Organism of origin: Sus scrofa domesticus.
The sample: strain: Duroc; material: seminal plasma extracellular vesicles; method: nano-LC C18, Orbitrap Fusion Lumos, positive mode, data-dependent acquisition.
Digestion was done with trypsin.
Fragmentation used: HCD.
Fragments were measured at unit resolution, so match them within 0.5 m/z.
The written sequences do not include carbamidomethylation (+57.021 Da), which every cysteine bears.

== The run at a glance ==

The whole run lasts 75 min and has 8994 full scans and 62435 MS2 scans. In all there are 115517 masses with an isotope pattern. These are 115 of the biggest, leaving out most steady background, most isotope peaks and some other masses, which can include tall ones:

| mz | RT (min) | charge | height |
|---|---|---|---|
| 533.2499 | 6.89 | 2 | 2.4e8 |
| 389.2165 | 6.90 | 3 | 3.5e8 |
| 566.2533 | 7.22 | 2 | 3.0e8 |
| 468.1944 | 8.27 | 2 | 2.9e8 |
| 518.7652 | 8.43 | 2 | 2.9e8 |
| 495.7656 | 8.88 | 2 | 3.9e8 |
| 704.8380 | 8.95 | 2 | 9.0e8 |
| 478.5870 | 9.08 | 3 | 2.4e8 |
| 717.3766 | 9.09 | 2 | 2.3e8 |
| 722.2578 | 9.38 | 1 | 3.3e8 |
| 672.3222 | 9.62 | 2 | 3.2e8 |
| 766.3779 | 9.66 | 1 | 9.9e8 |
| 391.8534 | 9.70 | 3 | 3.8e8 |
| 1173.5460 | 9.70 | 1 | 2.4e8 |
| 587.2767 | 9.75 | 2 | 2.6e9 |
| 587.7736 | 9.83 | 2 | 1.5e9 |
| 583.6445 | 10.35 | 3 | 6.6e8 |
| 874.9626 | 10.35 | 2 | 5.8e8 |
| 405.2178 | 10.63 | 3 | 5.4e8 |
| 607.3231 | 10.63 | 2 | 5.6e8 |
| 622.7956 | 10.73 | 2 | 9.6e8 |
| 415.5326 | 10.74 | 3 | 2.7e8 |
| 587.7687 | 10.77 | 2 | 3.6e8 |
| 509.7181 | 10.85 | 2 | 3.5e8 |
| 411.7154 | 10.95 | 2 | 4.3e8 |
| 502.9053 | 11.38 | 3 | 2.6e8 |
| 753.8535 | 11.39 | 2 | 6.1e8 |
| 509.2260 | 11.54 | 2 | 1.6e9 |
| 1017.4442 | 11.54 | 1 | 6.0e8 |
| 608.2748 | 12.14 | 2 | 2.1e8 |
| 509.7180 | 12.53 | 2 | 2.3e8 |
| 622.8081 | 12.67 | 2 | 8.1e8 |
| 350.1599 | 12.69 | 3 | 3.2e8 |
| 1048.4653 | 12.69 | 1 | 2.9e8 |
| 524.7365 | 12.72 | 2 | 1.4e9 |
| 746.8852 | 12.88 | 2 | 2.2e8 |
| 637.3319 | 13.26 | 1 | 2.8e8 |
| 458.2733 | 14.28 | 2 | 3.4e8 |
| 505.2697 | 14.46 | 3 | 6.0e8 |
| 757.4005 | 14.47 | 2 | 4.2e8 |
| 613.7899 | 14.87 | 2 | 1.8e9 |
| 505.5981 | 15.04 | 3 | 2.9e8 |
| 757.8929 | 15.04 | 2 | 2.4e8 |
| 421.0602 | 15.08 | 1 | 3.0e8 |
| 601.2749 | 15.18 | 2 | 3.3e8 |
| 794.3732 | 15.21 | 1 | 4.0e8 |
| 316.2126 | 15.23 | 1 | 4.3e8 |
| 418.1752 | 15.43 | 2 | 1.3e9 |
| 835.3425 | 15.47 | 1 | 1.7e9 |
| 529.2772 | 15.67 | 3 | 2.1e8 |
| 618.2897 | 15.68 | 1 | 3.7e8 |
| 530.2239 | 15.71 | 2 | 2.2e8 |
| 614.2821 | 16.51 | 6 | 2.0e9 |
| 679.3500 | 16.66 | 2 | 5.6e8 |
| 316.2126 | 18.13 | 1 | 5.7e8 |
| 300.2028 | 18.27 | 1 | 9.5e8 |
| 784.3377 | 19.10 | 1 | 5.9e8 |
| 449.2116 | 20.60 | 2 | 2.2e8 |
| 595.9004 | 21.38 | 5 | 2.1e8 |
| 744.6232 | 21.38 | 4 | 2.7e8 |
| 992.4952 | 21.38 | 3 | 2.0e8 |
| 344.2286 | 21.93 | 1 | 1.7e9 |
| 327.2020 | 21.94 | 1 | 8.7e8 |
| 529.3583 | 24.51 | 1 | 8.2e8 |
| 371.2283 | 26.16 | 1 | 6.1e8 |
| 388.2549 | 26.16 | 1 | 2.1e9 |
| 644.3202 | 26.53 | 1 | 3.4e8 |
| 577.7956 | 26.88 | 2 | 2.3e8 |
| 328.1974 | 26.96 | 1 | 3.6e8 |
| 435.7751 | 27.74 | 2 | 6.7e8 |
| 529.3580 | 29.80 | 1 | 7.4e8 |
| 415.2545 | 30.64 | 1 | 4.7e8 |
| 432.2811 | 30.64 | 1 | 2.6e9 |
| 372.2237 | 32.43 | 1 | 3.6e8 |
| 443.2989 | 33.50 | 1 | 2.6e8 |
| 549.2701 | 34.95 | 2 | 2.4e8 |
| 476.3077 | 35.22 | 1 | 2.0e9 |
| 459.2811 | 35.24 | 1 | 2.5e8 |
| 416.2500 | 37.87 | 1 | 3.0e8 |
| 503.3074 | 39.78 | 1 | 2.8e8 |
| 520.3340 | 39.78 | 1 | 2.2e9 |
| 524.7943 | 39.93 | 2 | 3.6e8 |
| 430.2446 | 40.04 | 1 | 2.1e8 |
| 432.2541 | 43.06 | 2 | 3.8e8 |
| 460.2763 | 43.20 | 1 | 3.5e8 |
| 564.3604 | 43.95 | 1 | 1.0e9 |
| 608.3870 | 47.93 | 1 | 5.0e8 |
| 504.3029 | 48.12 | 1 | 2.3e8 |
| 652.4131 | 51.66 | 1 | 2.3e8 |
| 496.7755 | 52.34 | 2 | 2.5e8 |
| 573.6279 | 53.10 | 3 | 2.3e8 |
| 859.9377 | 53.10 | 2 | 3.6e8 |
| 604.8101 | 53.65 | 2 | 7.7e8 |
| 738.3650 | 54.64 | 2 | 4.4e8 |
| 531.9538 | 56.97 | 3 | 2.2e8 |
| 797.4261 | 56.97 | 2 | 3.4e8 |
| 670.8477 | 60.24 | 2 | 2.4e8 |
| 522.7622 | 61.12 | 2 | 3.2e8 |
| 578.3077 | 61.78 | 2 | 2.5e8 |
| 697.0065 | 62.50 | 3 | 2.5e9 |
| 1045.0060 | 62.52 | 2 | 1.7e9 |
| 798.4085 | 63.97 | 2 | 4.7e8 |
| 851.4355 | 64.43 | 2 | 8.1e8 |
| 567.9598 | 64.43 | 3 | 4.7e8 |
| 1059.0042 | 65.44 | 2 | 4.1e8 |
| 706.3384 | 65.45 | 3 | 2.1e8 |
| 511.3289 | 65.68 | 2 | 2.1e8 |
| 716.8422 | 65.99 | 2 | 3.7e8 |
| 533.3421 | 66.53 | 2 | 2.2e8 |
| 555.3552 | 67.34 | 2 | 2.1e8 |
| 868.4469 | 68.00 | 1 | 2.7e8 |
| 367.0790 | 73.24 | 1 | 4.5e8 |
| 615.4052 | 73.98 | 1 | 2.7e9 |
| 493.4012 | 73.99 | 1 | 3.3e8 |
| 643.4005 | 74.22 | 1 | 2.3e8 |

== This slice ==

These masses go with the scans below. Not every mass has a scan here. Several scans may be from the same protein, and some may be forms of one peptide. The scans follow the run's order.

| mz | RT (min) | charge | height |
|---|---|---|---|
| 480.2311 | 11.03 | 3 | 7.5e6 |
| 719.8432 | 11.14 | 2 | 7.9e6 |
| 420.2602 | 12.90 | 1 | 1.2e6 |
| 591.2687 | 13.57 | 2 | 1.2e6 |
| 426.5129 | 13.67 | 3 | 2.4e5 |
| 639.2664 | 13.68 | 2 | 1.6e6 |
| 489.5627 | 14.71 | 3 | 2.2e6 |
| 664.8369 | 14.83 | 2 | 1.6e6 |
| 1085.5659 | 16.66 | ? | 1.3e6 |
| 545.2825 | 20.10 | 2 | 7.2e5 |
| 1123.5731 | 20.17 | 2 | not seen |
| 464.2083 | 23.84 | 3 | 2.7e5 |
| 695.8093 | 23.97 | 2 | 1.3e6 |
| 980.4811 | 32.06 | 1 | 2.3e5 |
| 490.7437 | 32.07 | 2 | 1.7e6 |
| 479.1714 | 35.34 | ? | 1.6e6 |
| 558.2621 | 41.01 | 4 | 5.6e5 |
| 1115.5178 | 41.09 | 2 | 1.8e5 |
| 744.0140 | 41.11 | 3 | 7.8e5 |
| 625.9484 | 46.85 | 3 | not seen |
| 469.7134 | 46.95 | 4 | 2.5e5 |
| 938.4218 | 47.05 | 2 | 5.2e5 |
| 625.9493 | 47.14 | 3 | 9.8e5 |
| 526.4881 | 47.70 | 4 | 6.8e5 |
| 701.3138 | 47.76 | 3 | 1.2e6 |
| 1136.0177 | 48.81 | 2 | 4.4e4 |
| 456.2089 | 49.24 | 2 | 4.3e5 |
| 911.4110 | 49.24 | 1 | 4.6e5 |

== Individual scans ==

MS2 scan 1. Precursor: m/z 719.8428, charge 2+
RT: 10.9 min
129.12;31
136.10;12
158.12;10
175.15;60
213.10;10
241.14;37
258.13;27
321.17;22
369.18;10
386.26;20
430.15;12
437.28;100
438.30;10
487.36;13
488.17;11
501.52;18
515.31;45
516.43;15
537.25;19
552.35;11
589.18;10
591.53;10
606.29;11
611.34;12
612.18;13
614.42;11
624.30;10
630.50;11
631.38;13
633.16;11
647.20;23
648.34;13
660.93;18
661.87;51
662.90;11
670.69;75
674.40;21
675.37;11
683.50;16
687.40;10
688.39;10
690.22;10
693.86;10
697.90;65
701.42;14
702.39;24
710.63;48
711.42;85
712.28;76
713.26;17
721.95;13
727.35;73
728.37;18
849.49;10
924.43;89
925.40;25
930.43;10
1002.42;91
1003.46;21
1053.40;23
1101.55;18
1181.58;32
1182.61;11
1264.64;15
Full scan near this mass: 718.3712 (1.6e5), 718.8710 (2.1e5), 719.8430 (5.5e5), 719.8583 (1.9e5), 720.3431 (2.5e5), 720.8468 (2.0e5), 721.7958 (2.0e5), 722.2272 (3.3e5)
Identified fragments: 136.10 (Y immonium), 158.12 (y_1-NH3+), 175.15 (y_1+), 241.14 (b_2-NH3+), 258.13 (b_2+), 321.17 (y_2-NH3+), 369.18 (b_3-NH3+), 386.26 (b_3+), 437.28 (y_3+), 438.30 (y_3+ iso1), 487.36 (a_4+), 515.31 (b_4+), 516.43 (b_4+ iso1), 552.35 (y_4+), 591.53 (y_9++), 710.63 (parent-H2O++), 712.28 (y_5+), 713.26 (y_5+ iso1), 727.35 (b_6+), 728.37 (b_6+ iso1), 924.43 (y_7+), 925.40 (y_7+ iso1), 1002.42 (b_8+), 1003.46 (b_8+ iso1), 1053.40 (y_8+), 1101.55 (b_9+), 1181.58 (y_9+), 1182.61 (y_9+ iso1), 1264.64 (b_10+)
Ranked matches:
1. TRKEPDCDVYR | 99%
Protein: Sperm-associated acrosin inhibitor (P26461)

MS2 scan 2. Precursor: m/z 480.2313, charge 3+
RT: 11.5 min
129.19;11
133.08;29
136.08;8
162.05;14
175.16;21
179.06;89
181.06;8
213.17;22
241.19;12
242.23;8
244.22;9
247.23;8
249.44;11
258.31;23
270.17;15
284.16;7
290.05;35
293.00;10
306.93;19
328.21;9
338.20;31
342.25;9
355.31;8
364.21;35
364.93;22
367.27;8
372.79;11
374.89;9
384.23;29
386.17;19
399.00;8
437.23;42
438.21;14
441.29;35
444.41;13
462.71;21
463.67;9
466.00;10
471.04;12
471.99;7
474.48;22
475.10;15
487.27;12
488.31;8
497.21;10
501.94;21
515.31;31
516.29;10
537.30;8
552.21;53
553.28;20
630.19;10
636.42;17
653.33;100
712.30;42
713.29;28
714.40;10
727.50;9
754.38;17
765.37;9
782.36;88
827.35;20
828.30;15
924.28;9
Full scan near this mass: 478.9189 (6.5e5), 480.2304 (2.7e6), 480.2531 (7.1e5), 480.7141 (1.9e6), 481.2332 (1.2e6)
Same neutral mass as scan 1, at another charge. Recurring here: scan 1's b_3+, b_4+, y_1+, y_3+, y_4+ and y_5+.
Identified fragments: 136.08 (Y immonium), 175.16 (y_1+), 241.19 (b_2-NH3+), 258.31 (b_4++ or b_2+), 306.93 (b_5++), 338.20 (y_2+), 355.31 (b_6-H2O++), 364.21 (b_6++), 386.17 (b_3+), 437.23 (y_3+), 438.21 (y_3+ iso1), 444.41 (b_7++), 462.71 (y_7++), 474.48 (parent-H2O+++), 487.27 (a_4+), 501.94 (b_8++), 515.31 (b_4+), 516.29 (b_4+ iso1), 552.21 (y_4+), 553.28 (y_4+ iso1), 712.30 (y_5+), 827.35 (y_6+)
Ranked matches:
1. TRKEPDCDVYR | 99%
Protein: Sperm-associated acrosin inhibitor (P26461)

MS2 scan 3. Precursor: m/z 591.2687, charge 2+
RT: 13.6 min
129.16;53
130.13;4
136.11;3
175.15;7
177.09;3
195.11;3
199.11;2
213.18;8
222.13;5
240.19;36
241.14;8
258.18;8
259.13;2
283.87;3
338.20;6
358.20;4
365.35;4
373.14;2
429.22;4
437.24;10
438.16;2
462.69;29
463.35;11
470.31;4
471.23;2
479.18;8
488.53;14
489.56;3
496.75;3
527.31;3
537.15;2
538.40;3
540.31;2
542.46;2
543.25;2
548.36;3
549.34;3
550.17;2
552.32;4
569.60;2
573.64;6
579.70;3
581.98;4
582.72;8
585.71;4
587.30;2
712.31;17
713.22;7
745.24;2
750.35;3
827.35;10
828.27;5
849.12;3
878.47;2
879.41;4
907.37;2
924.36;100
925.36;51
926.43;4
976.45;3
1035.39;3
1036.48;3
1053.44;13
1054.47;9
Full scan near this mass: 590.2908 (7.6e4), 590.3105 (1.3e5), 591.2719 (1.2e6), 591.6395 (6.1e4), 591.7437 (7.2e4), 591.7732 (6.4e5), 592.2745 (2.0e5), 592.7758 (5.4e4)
Compared with scan 1, this peptide measures about 257.15 Da lighter. The peaks in common include that scan's y_1+, y_3+, y_4+, y_5+, y_7+ and y_8+. Moved by the same mass, divided by the ion's charge: scan 1's b_4+ to 258.18 (b_2+ here), b_6+ to 470.31 (b_4+ here), b_8+ to 745.24 (b_6+ here), y_9++ to 462.69 (y_7++ here).
Identified fragments: 136.11 (Y immonium), 175.15 (y_1+), 240.19 (b_2-H2O+), 258.18 (b_2+), 437.24 (y_3+), 438.16 (y_3+ iso1), 462.69 (y_7++), 470.31 (b_4+), 527.31 (y_8++), 552.32 (y_4+), 712.31 (y_5+), 713.22 (y_5+ iso1), 745.24 (b_6+), 827.35 (y_6+), 828.27 (y_6+ iso1), 907.37 (y_7-NH3+), 924.36 (y_7+), 925.36 (y_7+ iso1), 1035.39 (y_8-H2O+), 1036.48 (y_8-NH3+), 1053.44 (y_8+), 1054.47 (y_8+ iso1)
Ranked matches:
1. KEPDCDVYR | 99%
Protein: Sperm-associated acrosin inhibitor (P26461)

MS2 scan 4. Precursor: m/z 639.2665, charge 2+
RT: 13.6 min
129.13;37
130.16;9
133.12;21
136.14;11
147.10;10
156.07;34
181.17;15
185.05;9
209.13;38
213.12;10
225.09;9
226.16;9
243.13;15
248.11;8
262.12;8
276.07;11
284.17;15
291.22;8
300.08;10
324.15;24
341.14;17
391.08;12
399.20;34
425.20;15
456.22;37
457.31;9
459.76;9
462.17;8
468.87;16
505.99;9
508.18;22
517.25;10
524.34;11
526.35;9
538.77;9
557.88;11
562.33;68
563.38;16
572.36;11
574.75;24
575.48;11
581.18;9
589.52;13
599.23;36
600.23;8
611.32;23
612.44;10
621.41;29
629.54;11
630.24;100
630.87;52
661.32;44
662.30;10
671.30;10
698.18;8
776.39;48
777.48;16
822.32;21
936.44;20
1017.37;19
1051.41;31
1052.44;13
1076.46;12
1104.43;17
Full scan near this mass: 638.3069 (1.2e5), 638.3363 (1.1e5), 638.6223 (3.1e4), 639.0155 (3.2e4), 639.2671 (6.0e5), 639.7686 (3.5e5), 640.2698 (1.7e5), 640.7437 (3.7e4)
Identified fragments: 136.14 (Y immonium), 156.07 (y_1+), 209.13 (b_2-H2O+), 225.09 (y_2-H2O+), 243.13 (y_2+), 324.15 (b_3-H2O+), 399.20 (y_3+), 468.87 (y_7++), 526.35 (y_8++), 562.33 (y_4+), 563.38 (y_4+ iso1), 574.75 (y_9++), 599.23 (b_5-H2O+), 600.23 (b_5-H2O+ iso1), 630.24 (parent-H2O++), 661.32 (y_5+), 662.30 (y_5+ iso1), 698.18 (b_6-H2O+), 776.39 (y_6+), 777.48 (y_6+ iso1), 936.44 (y_7+), 1017.37 (b_8-H2O+), 1051.41 (y_8+), 1052.44 (y_8+ iso1), 1104.43 (b_9-H2O+)
Ranked matches:
1. EPDCDVYRSH | 99%
Protein: Sperm-associated acrosin inhibitor (P26461)

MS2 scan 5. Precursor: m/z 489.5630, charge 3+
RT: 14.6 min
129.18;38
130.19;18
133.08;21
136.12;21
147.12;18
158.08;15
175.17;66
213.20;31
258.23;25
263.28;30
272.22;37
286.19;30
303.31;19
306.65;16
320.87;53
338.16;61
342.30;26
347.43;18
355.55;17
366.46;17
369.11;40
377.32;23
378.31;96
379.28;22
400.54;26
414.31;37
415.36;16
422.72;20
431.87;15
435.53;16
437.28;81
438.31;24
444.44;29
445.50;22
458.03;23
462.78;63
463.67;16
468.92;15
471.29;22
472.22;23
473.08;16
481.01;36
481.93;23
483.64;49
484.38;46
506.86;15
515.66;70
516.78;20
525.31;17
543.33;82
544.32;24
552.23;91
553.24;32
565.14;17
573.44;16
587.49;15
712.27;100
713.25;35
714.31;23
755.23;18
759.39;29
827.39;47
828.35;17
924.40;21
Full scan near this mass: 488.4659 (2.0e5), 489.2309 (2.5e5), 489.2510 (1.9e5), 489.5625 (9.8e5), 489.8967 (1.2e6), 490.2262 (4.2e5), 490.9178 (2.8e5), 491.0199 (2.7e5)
Relative to scan 2, this peptide measures about 28.00 Da heavier. Recurring here: that scan's y_1+, y_2+, y_3+, y_4+, y_5+, y_6+ and y_7++. Moved by the same mass, divided by the ion's charge: scan 2's b_4+ to 543.33, b_5++ to 320.87, b_6++ to 378.31, b_8++ to 515.66.
Identified fragments: 136.12 (Y immonium), 158.08 (y_1-NH3+), 175.17 (y_1+), 258.23 (a_2+), 272.22 (b_4++), 286.19 (b_2+), 320.87 (b_5++), 338.16 (y_2+), 378.31 (b_6++), 414.31 (b_3+ or y_6++), 437.28 (y_3+), 438.31 (y_3+ iso1), 462.78 (y_7++), 483.64 (parent-H2O+++), 506.86 (b_8-H2O++), 515.66 (b_8++), 525.31 (b_4-H2O+), 543.33 (b_4+), 544.32 (b_4+ iso1), 552.23 (y_4+), 553.24 (y_4+ iso1), 712.27 (y_5+), 713.25 (y_5+ iso1), 827.39 (y_6+), 828.35 (y_6+ iso1), 924.40 (y_7+)
Ranked matches:
1. (fo)-TRKEPDCDVYR | 85%
Protein: Sperm-associated acrosin inhibitor (P26461)

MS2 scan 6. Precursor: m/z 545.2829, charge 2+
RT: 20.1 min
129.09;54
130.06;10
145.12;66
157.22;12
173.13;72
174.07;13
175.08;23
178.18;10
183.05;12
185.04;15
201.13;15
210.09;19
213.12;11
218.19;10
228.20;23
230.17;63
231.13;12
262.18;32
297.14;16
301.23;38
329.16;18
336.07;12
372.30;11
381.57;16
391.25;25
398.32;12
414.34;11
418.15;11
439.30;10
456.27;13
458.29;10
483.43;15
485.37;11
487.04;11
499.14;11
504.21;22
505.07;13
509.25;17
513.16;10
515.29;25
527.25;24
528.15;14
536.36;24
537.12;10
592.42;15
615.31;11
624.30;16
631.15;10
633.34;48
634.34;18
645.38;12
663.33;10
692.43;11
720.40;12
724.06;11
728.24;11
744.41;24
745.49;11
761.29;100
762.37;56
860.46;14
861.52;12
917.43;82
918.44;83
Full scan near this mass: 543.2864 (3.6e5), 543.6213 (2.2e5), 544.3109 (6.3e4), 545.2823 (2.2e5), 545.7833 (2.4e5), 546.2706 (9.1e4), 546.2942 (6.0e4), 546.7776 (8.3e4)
Identified fragments: 145.12 (a_2+), 173.13 (b_2+), 175.08 (y_1+), 230.17 (b_3+), 262.18 (y_2+), 301.23 (a_4+), 329.16 (b_4+), 391.25 (y_3+), 439.30 (b_5-H2O+), 504.21 (y_4+), 536.36 (parent-H2O++), 615.31 (y_5-H2O+), 633.34 (y_5+), 634.34 (y_5+ iso1), 761.29 (y_6+), 762.37 (y_6+ iso1), 860.46 (y_7+), 917.43 (y_8+)
Ranked matches:
1. TAGVQELESR | 99%
Protein: Cation-transporting ATPase (A0A8D0MEZ4)

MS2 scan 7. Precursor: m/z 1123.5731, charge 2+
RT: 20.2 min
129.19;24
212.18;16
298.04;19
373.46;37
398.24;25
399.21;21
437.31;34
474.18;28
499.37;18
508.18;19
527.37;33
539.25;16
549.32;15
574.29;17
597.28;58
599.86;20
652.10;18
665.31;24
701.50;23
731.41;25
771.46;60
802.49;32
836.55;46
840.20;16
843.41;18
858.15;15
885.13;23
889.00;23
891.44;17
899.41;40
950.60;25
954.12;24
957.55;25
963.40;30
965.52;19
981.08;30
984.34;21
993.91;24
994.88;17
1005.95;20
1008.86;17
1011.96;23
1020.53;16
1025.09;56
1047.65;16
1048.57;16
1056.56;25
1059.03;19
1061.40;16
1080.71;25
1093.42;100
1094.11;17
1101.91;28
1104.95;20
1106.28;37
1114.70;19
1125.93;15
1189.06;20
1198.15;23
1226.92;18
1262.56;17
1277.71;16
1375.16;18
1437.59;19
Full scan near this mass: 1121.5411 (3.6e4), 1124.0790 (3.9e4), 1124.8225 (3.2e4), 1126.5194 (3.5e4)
Identified fragments: -
Ranked matches: no reliable match

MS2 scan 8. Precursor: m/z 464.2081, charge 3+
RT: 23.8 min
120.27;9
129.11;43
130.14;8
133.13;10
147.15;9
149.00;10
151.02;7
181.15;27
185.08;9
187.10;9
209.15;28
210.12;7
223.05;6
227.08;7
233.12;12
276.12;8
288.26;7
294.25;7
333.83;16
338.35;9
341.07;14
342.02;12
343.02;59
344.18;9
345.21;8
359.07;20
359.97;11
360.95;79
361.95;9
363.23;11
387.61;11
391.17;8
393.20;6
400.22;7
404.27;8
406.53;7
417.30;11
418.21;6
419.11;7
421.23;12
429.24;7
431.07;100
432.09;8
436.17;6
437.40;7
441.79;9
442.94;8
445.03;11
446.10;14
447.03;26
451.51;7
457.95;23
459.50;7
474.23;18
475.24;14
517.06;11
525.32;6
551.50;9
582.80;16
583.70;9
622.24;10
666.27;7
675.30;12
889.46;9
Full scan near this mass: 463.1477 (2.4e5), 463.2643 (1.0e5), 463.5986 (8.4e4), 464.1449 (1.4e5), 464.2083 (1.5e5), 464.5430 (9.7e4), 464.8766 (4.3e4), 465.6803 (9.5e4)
Relative to scan 4, this peptide measures about 113.08 Da heavier. Moved by the same mass, divided by the ion's charge: scan 4's y_4+ to 675.30 (y_5+ here), y_6+ to 889.46 (y_7+ here), y_7++ to 525.32 (y_8++ here), y_8++ to 582.80 (y_9++ here).
Identified fragments: 209.15 (b_2-H2O+), 227.08 (b_2+), 338.35 (y_5++), 359.07 (b_6++), 387.61 (y_6++), 431.07 (b_7-H2O++), 525.32 (y_8++), 582.80 (y_9++), 675.30 (y_5+), 889.46 (y_7+)
Ranked matches:
1. EPDCDVYRSHL | 80%
Protein: Sperm-associated acrosin inhibitor (P26461), if the peptide is right

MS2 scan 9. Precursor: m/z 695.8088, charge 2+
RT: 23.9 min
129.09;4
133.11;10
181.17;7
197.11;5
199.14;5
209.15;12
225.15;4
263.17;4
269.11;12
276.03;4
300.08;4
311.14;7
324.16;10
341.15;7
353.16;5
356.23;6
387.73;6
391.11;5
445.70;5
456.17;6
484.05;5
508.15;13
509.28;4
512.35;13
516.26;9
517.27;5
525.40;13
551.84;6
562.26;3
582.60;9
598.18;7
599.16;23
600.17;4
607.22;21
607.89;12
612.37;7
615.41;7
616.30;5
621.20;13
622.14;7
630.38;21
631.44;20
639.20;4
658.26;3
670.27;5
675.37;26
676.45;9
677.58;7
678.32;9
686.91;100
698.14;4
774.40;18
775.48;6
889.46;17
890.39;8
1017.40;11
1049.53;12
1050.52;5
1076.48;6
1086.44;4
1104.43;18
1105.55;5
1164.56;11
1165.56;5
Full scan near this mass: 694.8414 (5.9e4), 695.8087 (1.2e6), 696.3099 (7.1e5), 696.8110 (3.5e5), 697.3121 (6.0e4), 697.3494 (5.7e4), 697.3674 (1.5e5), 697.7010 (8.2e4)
Relative to scan 4, this peptide measures about 113.08 Da heavier. Shifted by that mass: that scan's y_1+ to 269.11 (y_2+ here), y_2+ to 356.23 (y_3+ here), y_3+ to 512.35 (y_4+ here), y_4+ to 675.37 (y_5+ here), y_5+ to 774.40 (y_6+ here).
Identified fragments: 199.14 (a_2+), 209.15 (b_2-H2O+), 269.11 (y_2+), 324.16 (b_3-H2O+), 356.23 (y_3+), 387.73 (y_6++), 512.35 (y_4+), 516.26 (y_8-H2O++), 525.40 (y_8++), 599.16 (b_5-H2O+), 600.17 (b_5-H2O+ iso1), 630.38 (b_10++), 658.26 (y_5-NH3+), 675.37 (y_5+), 676.45 (y_5+ iso1), 686.91 (parent-H2O++), 774.40 (y_6+), 775.48 (y_6+ iso1), 889.46 (y_7+), 890.39 (y_7+ iso1), 1017.40 (b_8-H2O+), 1049.53 (y_8+), 1050.52 (y_8+ iso1), 1104.43 (b_9-H2O+), 1164.56 (y_9+), 1165.56 (y_9+ iso1)
Ranked matches:
1. EPDCDVYRSHL | 99%
Protein: Sperm-associated acrosin inhibitor (P26461)

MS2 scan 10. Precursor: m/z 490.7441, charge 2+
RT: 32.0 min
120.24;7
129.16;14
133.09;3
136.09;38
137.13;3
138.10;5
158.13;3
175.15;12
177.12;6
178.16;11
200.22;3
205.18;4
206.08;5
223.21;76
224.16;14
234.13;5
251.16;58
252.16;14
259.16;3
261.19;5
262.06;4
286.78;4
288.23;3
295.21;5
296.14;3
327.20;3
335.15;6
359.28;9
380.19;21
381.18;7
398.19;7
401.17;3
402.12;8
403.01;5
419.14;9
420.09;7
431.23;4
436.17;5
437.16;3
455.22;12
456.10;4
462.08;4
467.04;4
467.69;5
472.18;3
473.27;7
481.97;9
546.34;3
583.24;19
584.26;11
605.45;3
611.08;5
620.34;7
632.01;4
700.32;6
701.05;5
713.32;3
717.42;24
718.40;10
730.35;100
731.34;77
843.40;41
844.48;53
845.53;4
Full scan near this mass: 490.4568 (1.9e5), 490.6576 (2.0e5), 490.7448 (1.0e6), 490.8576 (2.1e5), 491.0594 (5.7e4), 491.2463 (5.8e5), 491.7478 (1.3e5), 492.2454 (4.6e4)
Identified fragments: 158.13 (y_1-NH3+), 175.15 (y_1+), 223.21 (a_2+), 251.16 (b_2+), 259.16 (y_2-NH3+), 380.19 (b_3-H2O+), 381.18 (b_3-H2O+ iso1), 398.19 (b_3+), 419.14 (y_3-NH3+), 436.17 (y_3+), 481.97 (parent-H2O++), 583.24 (y_4+), 713.32 (y_5-NH3+), 730.35 (y_5+), 843.40 (y_6+)
Ranked matches:
1. HLFFCTR | 99%
Protein: Sperm-associated acrosin inhibitor (P26461)

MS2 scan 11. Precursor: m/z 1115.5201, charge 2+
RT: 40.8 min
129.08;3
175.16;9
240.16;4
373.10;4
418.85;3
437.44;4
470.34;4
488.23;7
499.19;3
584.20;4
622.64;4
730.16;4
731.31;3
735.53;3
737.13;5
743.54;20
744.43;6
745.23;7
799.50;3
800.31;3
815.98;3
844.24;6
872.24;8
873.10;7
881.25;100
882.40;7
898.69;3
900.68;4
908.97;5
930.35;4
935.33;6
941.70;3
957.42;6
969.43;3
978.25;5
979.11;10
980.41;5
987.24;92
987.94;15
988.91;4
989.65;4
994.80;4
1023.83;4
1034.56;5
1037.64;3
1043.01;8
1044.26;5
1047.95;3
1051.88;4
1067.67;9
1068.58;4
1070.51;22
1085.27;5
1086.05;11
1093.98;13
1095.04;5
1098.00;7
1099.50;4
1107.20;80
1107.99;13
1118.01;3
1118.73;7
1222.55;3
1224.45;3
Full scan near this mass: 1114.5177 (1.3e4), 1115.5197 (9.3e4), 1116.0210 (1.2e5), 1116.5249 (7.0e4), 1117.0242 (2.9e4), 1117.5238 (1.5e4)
Compared with scan 3, the neutral mass is about 1048.50 Da heavier. The peaks in common include that scan's b_4+, b_6+ and y_1+. Moved by the same mass, divided by the ion's charge: that scan's y_7++ to 987.24 (y_15++ here).
Identified fragments: 175.16 (y_1+), 240.16 (b_2-H2O+), 470.34 (b_4+), 730.16 (y_5+), 743.54 (y_11++), 745.23 (b_6+), 844.24 (b_7+), 881.25 (y_13++), 980.41 (y_7+), 987.24 (y_15++), 1067.67 (y_8+), 1068.58 (y_8+ iso1), 1222.55 (a_10+)
Ranked matches:
1. KEPDCDVYRSHLFFCTR | 99%
Protein: Sperm-associated acrosin inhibitor (P26461)

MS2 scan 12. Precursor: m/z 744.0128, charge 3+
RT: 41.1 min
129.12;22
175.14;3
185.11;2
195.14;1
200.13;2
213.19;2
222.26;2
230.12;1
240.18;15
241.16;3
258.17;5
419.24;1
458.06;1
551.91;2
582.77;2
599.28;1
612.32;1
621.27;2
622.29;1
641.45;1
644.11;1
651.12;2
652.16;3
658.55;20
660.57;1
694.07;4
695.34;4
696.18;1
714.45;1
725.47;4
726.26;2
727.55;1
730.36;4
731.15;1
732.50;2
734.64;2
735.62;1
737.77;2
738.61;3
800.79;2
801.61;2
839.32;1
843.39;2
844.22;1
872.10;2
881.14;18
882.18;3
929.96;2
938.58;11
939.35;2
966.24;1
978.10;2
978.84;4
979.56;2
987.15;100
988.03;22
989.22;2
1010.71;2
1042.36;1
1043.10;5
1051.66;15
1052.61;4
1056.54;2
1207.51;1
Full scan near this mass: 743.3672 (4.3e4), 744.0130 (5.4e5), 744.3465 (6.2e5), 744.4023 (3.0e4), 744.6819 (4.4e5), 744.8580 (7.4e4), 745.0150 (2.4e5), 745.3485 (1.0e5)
The same neutral mass as scan 11, at another charge and at about the same time. Recurring here: scan 11's y_1+, y_5+, y_13++ and y_15++.
Identified fragments: 175.14 (y_1+), 240.18 (b_2-H2O+), 658.55 (y_15+++), 694.07 (y_10++), 730.36 (y_5+), 800.79 (y_12++), 881.14 (y_13++), 938.58 (y_14++), 987.15 (y_15++), 1051.66 (y_16++)
Ranked matches:
1. KEPDCDVYRSHLFFCTR | 99%
Protein: Sperm-associated acrosin inhibitor (P26461)

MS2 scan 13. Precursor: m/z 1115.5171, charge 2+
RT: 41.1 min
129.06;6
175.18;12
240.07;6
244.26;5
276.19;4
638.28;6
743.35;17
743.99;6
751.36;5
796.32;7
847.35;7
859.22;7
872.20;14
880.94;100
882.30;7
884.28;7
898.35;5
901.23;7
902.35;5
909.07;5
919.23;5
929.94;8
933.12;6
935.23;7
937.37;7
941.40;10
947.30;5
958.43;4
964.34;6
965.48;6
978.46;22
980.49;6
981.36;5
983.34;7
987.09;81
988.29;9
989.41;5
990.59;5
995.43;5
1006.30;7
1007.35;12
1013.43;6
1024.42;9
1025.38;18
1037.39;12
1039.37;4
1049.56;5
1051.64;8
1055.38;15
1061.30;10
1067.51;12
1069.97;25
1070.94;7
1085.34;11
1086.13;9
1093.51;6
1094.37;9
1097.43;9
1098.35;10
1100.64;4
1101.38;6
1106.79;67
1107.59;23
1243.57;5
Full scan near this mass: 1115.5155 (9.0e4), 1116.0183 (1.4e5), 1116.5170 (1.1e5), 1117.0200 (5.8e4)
The same neutral mass as scan 12, in a different charge state and at about the same time. Recurring here: scan 12's y_1+, y_13++, y_15++ and y_16++.
Identified fragments: 175.18 (y_1+), 240.07 (b_2-H2O+), 276.19 (y_2+), 743.35 (y_11++), 872.20 (y_13-H2O++), 880.94 (y_13++), 980.49 (y_7+), 987.09 (y_15++), 1007.35 (b_8+), 1049.56 (y_8-H2O+), 1051.64 (y_16++), 1067.51 (y_8+), 1106.79 (parent-H2O++)
Ranked matches:
1. KEPDCDVYRSHLFFCTR | 99%
Protein: Sperm-associated acrosin inhibitor (P26461)

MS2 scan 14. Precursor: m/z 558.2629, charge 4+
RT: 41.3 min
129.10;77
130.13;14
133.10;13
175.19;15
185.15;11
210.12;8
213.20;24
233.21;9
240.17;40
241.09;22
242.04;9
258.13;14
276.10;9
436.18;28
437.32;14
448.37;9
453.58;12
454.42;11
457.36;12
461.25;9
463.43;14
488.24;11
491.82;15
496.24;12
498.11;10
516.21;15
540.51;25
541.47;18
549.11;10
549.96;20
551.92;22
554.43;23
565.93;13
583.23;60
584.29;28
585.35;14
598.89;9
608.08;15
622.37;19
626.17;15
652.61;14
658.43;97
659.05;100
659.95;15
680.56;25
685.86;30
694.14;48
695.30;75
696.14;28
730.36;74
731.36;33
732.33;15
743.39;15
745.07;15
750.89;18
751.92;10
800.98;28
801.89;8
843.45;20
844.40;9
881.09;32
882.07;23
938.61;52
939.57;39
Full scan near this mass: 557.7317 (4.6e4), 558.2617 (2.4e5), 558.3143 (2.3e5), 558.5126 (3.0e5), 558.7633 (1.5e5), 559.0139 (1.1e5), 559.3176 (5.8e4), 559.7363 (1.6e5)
Same neutral mass as scan 13, at another charge and at about the same time. The peaks in common include that scan's y_1+, y_2+, y_11++ and y_13++.
Identified fragments: 175.19 (y_1+), 240.17 (b_2-H2O+), 258.13 (b_2+), 276.10 (y_2+), 436.18 (y_3+), 583.23 (y_4+), 584.29 (y_4+ iso1), 626.17 (b_10++ or y_14+++), 658.43 (y_15+++), 694.14 (y_10++ or b_11++), 730.36 (y_5+), 731.36 (y_5+ iso1), 743.39 (y_11++), 750.89 (b_12++), 800.98 (y_12++), 843.45 (y_6+), 881.09 (y_13++), 938.61 (y_14++)
Ranked matches:
1. KEPDCDVYRSHLFFCTR | 99%
Protein: Sperm-associated acrosin inhibitor (P26461)

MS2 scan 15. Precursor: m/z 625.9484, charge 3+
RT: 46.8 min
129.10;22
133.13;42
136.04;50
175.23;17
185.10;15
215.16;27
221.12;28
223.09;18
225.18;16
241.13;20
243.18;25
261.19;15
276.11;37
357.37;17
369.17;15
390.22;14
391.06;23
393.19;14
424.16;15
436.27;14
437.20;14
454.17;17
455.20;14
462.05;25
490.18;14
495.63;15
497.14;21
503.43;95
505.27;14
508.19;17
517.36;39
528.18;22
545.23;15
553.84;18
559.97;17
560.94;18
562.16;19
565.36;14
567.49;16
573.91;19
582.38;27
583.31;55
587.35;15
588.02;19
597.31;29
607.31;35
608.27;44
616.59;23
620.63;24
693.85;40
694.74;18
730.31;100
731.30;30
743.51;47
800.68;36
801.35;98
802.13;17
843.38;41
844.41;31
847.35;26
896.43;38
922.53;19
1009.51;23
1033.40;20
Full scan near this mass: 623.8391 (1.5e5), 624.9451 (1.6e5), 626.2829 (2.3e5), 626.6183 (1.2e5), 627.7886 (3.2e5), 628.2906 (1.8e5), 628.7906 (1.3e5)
Against scan 12, this peptide measures about 354.19 Da lighter. Shared peaks include that scan's y_1+, y_5+ and y_10++.
Identified fragments: 136.04 (Y immonium), 175.23 (y_1+), 276.11 (b_2+ or y_2+), 391.06 (b_3+), 436.27 (y_3+), 490.18 (b_4+), 508.19 (b_8-H2O++), 517.36 (b_8++), 573.91 (b_9++), 583.31 (y_4+), 693.85 (y_10++), 730.31 (y_5+), 731.30 (y_5+ iso1), 743.51 (y_11++), 800.68 (b_12++ or y_12++), 843.38 (y_6+), 896.43 (b_7+), 1033.40 (b_8+)
Ranked matches:
1. DCDVYRSHLFFCTR | 99%
Protein: Sperm-associated acrosin inhibitor (P26461)

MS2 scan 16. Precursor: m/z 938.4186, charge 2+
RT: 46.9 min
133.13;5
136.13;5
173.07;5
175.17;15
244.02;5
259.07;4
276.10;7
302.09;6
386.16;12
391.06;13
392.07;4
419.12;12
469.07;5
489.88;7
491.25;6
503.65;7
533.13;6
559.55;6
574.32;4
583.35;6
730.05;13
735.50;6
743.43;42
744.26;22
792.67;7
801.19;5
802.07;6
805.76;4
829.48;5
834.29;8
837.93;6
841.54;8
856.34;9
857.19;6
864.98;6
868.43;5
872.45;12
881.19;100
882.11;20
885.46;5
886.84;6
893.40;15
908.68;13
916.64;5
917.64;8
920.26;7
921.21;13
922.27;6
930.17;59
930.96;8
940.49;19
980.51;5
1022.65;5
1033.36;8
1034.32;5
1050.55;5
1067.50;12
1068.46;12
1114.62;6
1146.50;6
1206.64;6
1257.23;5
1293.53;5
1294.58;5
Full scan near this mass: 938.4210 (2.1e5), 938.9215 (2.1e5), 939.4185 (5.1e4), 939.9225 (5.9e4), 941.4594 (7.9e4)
The same neutral mass as scan 15, at another charge and at about the same time. Shared peaks include scan 15's b_3+, b_8+, y_1+, y_4+ and y_11++.
Identified fragments: 136.13 (Y immonium), 175.17 (y_1+), 259.07 (y_2-NH3+), 391.06 (b_3+), 392.07 (b_3+ iso1), 419.12 (y_3-NH3+), 583.35 (y_4+), 743.43 (y_11++), 868.43 (a_7+), 881.19 (y_13++), 980.51 (y_7+), 1033.36 (b_8+), 1034.32 (b_8+ iso1), 1050.55 (y_8-NH3+), 1067.50 (y_8+), 1146.50 (b_9+), 1206.64 (y_9-NH3+), 1293.53 (b_10+)
Ranked matches:
1. DCDVYRSHLFFCTR | 99%
Protein: Sperm-associated acrosin inhibitor (P26461)

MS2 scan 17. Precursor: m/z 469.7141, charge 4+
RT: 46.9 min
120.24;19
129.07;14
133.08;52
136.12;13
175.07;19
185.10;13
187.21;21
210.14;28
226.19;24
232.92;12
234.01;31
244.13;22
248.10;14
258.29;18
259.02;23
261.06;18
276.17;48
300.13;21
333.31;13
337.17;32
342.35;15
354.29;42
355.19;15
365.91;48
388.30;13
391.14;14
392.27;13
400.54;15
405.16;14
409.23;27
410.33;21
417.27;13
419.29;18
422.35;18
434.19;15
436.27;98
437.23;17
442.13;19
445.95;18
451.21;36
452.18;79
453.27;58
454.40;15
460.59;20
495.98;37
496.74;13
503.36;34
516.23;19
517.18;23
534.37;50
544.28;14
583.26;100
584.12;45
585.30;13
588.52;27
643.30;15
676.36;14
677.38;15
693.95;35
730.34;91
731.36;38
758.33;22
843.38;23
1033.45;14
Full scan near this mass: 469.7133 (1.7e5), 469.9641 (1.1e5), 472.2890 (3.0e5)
The same neutral mass as scan 15, in a different charge state and at about the same time. The peaks in common include that scan's b_8+, b_8++, y_1+, y_3+, y_4+, y_5+, y_6+ and y_10++.
Identified fragments: 136.12 (Y immonium), 175.07 (y_1+), 248.10 (a_2+), 276.17 (y_2+), 365.91 (y_5++), 391.14 (b_3+), 405.16 (b_6++), 422.35 (y_6++), 436.27 (y_3+), 437.23 (y_3+ iso1), 495.98 (y_11+++), 517.18 (b_8++), 583.26 (y_4+), 584.12 (y_4+ iso1), 693.95 (y_10++), 730.34 (y_5+), 731.36 (y_5+ iso1), 843.38 (y_6+), 1033.45 (b_8+)
Ranked matches:
1. DCDVYRSHLFFCTR | 99%
Protein: Sperm-associated acrosin inhibitor (P26461)

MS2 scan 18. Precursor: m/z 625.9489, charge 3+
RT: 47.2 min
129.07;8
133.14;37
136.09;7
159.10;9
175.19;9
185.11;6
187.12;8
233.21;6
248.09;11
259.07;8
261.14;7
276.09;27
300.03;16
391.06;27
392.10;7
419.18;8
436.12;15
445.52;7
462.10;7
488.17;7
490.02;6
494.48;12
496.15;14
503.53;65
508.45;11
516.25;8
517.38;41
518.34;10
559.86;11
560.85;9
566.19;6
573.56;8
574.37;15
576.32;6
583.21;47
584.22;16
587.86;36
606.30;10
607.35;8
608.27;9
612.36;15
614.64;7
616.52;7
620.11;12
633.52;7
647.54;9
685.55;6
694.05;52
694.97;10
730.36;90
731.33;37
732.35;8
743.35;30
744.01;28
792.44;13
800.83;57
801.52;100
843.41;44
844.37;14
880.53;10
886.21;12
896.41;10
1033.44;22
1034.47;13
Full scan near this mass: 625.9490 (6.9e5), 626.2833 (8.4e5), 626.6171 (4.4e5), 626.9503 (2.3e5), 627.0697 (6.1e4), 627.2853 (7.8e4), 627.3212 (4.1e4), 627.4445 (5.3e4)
Same precursor as scan 15 and at about the same time. The peaks in common include that scan's b_8++, y_1+, y_3+, y_4+, y_5+, y_6+, y_10++ and y_11++.
Identified fragments: 136.09 (Y immonium), 175.19 (y_1+), 248.09 (a_2+), 259.07 (y_2-NH3+ or b_2-NH3+), 276.09 (b_2+ or y_2+), 391.06 (b_3+), 392.10 (b_3+ iso1), 419.18 (y_3-NH3+), 436.12 (y_3+), 462.10 (a_4+), 496.15 (y_11+++), 517.38 (b_8++), 566.19 (y_4-NH3+), 583.21 (y_4+), 584.22 (y_4+ iso1), 587.86 (y_13+++), 612.36 (y_9++), 620.11 (parent-H2O+++), 647.54 (b_10++), 694.05 (y_10++), 730.36 (y_5+), 731.33 (y_5+ iso1), 743.35 (y_11++), 800.83 (y_12++ or b_12++), 843.41 (y_6+), 844.37 (y_6+ iso1), 896.41 (b_7+), 1033.44 (b_8+), 1034.47 (b_8+ iso1)
Ranked matches:
1. DCDVYRSHLFFCTR | 99%
Protein: Sperm-associated acrosin inhibitor (P26461)

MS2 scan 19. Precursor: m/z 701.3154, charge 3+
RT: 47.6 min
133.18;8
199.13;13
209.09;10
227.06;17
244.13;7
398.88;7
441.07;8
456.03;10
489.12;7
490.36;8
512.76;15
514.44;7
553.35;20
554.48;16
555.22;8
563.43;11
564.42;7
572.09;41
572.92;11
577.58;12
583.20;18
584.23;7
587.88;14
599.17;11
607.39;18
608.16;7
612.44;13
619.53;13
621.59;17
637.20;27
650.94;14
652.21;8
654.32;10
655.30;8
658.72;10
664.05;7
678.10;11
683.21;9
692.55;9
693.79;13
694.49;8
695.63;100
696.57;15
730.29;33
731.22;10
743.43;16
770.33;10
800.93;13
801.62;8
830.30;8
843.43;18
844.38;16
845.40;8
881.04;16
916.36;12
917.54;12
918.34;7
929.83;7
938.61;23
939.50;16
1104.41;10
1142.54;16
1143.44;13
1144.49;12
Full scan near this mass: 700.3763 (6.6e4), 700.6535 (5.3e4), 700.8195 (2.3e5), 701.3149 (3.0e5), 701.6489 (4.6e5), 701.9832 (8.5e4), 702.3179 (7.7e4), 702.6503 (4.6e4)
Compared with scan 12, this peptide measures about 128.09 Da lighter. The peaks in common include that scan's y_5+, y_10++, y_12++, y_13++ and y_14++.
Identified fragments: 199.13 (a_2+), 209.09 (b_2-H2O+), 227.06 (b_2+), 583.20 (y_4+), 584.23 (y_4+ iso1), 587.88 (y_13+++), 599.17 (b_5-H2O+), 612.44 (y_9++), 693.79 (y_10++), 695.63 (parent-H2O+++), 730.29 (y_5+), 731.22 (y_5+ iso1), 743.43 (y_11++), 800.93 (y_12++), 843.43 (y_6+), 881.04 (y_13++), 938.61 (y_14++), 1104.41 (b_9-H2O+)
Ranked matches:
1. EPDCDVYRSHLFFCTR | 99%
Protein: Sperm-associated acrosin inhibitor (P26461)

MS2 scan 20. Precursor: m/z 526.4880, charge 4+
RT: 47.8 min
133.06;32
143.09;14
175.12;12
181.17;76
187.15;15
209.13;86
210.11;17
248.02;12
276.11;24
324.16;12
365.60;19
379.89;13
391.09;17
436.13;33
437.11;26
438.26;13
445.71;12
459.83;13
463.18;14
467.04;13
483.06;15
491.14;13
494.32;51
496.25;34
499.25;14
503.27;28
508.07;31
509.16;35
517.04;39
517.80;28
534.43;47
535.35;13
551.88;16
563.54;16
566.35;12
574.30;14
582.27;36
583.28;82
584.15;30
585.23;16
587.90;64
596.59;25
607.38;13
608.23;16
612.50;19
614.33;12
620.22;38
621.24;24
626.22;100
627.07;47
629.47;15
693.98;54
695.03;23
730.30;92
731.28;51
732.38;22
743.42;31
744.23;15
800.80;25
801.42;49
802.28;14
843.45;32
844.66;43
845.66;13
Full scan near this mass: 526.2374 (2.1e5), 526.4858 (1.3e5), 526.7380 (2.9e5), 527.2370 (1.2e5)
Identified fragments: 175.12 (y_1+), 209.13 (b_2-H2O+), 276.11 (y_2+), 324.16 (b_3-H2O+), 436.13 (y_3+), 463.18 (y_10+++), 496.25 (y_11+++), 534.43 (y_8++ or y_12+++), 583.28 (y_4+), 584.15 (y_4+ iso1), 587.90 (y_13+++), 612.50 (y_9++), 626.22 (y_14+++), 693.98 (y_10++), 730.30 (y_5+), 731.28 (y_5+ iso1), 743.42 (y_11++), 800.80 (y_12++), 843.45 (y_6+)
Ranked matches:
1. EPDCDVYRSHLFFCTR selected as M+1 | 99%
Protein: Sperm-associated acrosin inhibitor (P26461)

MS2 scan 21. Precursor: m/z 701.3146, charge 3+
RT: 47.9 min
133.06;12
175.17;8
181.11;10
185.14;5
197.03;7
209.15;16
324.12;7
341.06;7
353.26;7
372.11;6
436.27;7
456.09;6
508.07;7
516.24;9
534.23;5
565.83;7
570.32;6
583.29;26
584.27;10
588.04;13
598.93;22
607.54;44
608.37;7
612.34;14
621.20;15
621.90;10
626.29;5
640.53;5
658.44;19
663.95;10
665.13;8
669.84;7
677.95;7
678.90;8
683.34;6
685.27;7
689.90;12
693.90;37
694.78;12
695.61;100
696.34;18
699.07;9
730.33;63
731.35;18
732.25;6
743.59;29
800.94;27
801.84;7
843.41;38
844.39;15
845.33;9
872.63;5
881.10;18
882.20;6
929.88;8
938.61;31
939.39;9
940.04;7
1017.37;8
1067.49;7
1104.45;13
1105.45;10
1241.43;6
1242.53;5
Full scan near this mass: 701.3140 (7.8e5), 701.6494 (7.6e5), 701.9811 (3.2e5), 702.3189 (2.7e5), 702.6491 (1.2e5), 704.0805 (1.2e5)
Same precursor as scan 19 and at about the same time. Shared peaks include scan 19's y_6+, y_9++, y_10++, y_11++, y_12++, y_13++, y_13+++ and y_14++.
Identified fragments: 175.17 (y_1+), 209.15 (b_2-H2O+), 324.12 (b_3-H2O+), 436.27 (y_3+), 583.29 (y_4+), 584.27 (y_4+ iso1), 588.04 (y_13+++), 612.34 (y_9++), 621.20 (b_10-H2O++), 658.44 (y_15+++), 677.95 (b_11-H2O++), 693.90 (y_10++), 695.61 (parent-H2O+++), 730.33 (y_5+), 731.35 (y_5+ iso1), 743.59 (y_11++), 800.94 (y_12++), 843.41 (y_6+), 844.39 (y_6+ iso1), 881.10 (y_13++), 938.61 (y_14++), 1017.37 (b_8-H2O+), 1067.49 (y_8+), 1104.45 (b_9-H2O+), 1105.45 (b_9-H2O+ iso1), 1241.43 (b_10-H2O+), 1242.53 (b_10-H2O+ iso1)
Ranked matches:
1. EPDCDVYRSHLFFCTR | 99%
Protein: Sperm-associated acrosin inhibitor (P26461)

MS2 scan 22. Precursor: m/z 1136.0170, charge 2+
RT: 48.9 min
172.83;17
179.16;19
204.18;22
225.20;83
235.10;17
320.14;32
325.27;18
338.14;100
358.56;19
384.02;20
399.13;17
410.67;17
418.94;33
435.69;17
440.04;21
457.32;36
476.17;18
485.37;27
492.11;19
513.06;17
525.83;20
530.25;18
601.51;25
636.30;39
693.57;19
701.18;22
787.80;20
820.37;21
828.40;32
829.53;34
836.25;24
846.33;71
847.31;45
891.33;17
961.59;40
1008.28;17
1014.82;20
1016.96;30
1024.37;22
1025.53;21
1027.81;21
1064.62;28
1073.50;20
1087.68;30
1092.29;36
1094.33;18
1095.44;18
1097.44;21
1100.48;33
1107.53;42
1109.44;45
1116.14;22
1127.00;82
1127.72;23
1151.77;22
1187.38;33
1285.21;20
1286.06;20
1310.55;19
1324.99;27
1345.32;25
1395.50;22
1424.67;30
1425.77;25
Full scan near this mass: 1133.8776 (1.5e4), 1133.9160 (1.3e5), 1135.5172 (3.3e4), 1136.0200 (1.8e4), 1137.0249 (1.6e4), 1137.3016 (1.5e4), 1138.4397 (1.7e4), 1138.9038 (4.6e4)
Identified fragments: 204.18 (y_2+), 225.20 (b_2+), 320.14 (b_3-H2O+), 338.14 (b_3+), 457.32 (a_4+), 476.17 (y_5+), 485.37 (b_4+), 636.30 (y_6+), 846.33 (y_8+), 847.31 (y_8+ iso1), 961.59 (y_9+), 1092.29 (y_10+ or y_18++), 1127.00 (parent-H2O++), 1424.67 (b_11+), 1425.77 (b_11+ iso1)
Ranked matches:
1. SHLFFCTREMDPICGTNGK selected as M+1 | 99%
Protein: Sperm-associated acrosin inhibitor (P26461)

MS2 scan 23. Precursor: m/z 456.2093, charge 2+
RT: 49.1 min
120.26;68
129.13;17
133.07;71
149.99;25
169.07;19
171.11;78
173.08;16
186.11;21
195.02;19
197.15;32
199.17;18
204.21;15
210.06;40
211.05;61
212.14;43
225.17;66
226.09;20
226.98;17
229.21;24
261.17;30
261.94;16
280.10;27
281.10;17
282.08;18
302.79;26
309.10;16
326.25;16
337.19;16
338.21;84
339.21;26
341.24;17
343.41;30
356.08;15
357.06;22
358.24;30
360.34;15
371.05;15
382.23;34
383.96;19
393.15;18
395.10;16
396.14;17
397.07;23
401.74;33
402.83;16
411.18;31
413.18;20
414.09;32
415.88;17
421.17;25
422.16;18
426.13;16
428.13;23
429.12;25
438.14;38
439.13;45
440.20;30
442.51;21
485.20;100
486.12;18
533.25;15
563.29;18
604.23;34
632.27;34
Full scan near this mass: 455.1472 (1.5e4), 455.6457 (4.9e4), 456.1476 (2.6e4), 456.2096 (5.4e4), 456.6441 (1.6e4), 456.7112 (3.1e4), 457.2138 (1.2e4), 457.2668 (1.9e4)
Identified fragments: 197.15 (a_2+), 225.17 (b_2+), 280.10 (y_2+), 338.21 (b_3+), 485.20 (b_4+), 486.12 (b_4+ iso1), 632.27 (b_5+)
Ranked matches:
1. SHLFFCT | 95%
Protein: Sperm-associated acrosin inhibitor (P26461)

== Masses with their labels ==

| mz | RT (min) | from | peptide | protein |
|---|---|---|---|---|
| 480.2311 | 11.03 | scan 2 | TRKEPDCDVYR | Sperm-associated acrosin inhibitor (P26461) |
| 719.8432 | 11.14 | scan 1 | TRKEPDCDVYR | Sperm-associated acrosin inhibitor (P26461) |
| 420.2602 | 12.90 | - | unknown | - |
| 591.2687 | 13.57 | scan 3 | KEPDCDVYR | Sperm-associated acrosin inhibitor (P26461) |
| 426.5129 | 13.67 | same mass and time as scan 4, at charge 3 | EPDCDVYRSH | Sperm-associated acrosin inhibitor (P26461) |
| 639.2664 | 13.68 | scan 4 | EPDCDVYRSH | Sperm-associated acrosin inhibitor (P26461) |
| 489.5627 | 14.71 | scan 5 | (fo)-TRKEPDCDVYR | Sperm-associated acrosin inhibitor (P26461) |
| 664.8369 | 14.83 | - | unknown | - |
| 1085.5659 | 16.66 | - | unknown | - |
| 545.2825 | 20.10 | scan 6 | TAGVQELESR | Cation-transporting ATPase (A0A8D0MEZ4) |
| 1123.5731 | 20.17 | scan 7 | unknown | - |
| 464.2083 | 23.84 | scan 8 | EPDCDVYRSHL (uncertain) | Sperm-associated acrosin inhibitor (P26461), if the peptide is right |
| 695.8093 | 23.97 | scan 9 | EPDCDVYRSHL | Sperm-associated acrosin inhibitor (P26461) |
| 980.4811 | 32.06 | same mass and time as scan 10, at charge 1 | HLFFCTR | Sperm-associated acrosin inhibitor (P26461) |
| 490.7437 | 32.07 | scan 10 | HLFFCTR | Sperm-associated acrosin inhibitor (P26461) |
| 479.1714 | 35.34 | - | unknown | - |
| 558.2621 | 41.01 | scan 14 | KEPDCDVYRSHLFFCTR | Sperm-associated acrosin inhibitor (P26461) |
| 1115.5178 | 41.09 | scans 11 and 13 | KEPDCDVYRSHLFFCTR | Sperm-associated acrosin inhibitor (P26461) |
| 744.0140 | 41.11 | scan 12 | KEPDCDVYRSHLFFCTR | Sperm-associated acrosin inhibitor (P26461) |
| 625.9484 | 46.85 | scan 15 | DCDVYRSHLFFCTR | Sperm-associated acrosin inhibitor (P26461) |
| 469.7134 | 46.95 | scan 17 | DCDVYRSHLFFCTR | Sperm-associated acrosin inhibitor (P26461) |
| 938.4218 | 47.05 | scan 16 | DCDVYRSHLFFCTR | Sperm-associated acrosin inhibitor (P26461) |
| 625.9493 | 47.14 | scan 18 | DCDVYRSHLFFCTR | Sperm-associated acrosin inhibitor (P26461) |
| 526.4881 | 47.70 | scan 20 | EPDCDVYRSHLFFCTR selected as M+1 | Sperm-associated acrosin inhibitor (P26461) |
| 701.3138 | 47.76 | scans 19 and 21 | EPDCDVYRSHLFFCTR | Sperm-associated acrosin inhibitor (P26461) |
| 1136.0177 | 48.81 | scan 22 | SHLFFCTREMDPICGTNGK selected as M+1 | Sperm-associated acrosin inhibitor (P26461) |
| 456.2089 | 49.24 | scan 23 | SHLFFCT | Sperm-associated acrosin inhibitor (P26461) |
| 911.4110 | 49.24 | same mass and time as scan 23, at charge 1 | SHLFFCT | Sperm-associated acrosin inhibitor (P26461) |

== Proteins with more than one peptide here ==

- Scans 1, 2, 3, 4, 5, 9, 10, 11, 12, 13, 14, 15, 16, 17, 18, 19, 20, 21, 22 and 23: 10 peptides of Sperm-associated acrosin inhibitor (P26461). These scans cover residues 32-61 of its 97 residues. Scan 8 may belong here too.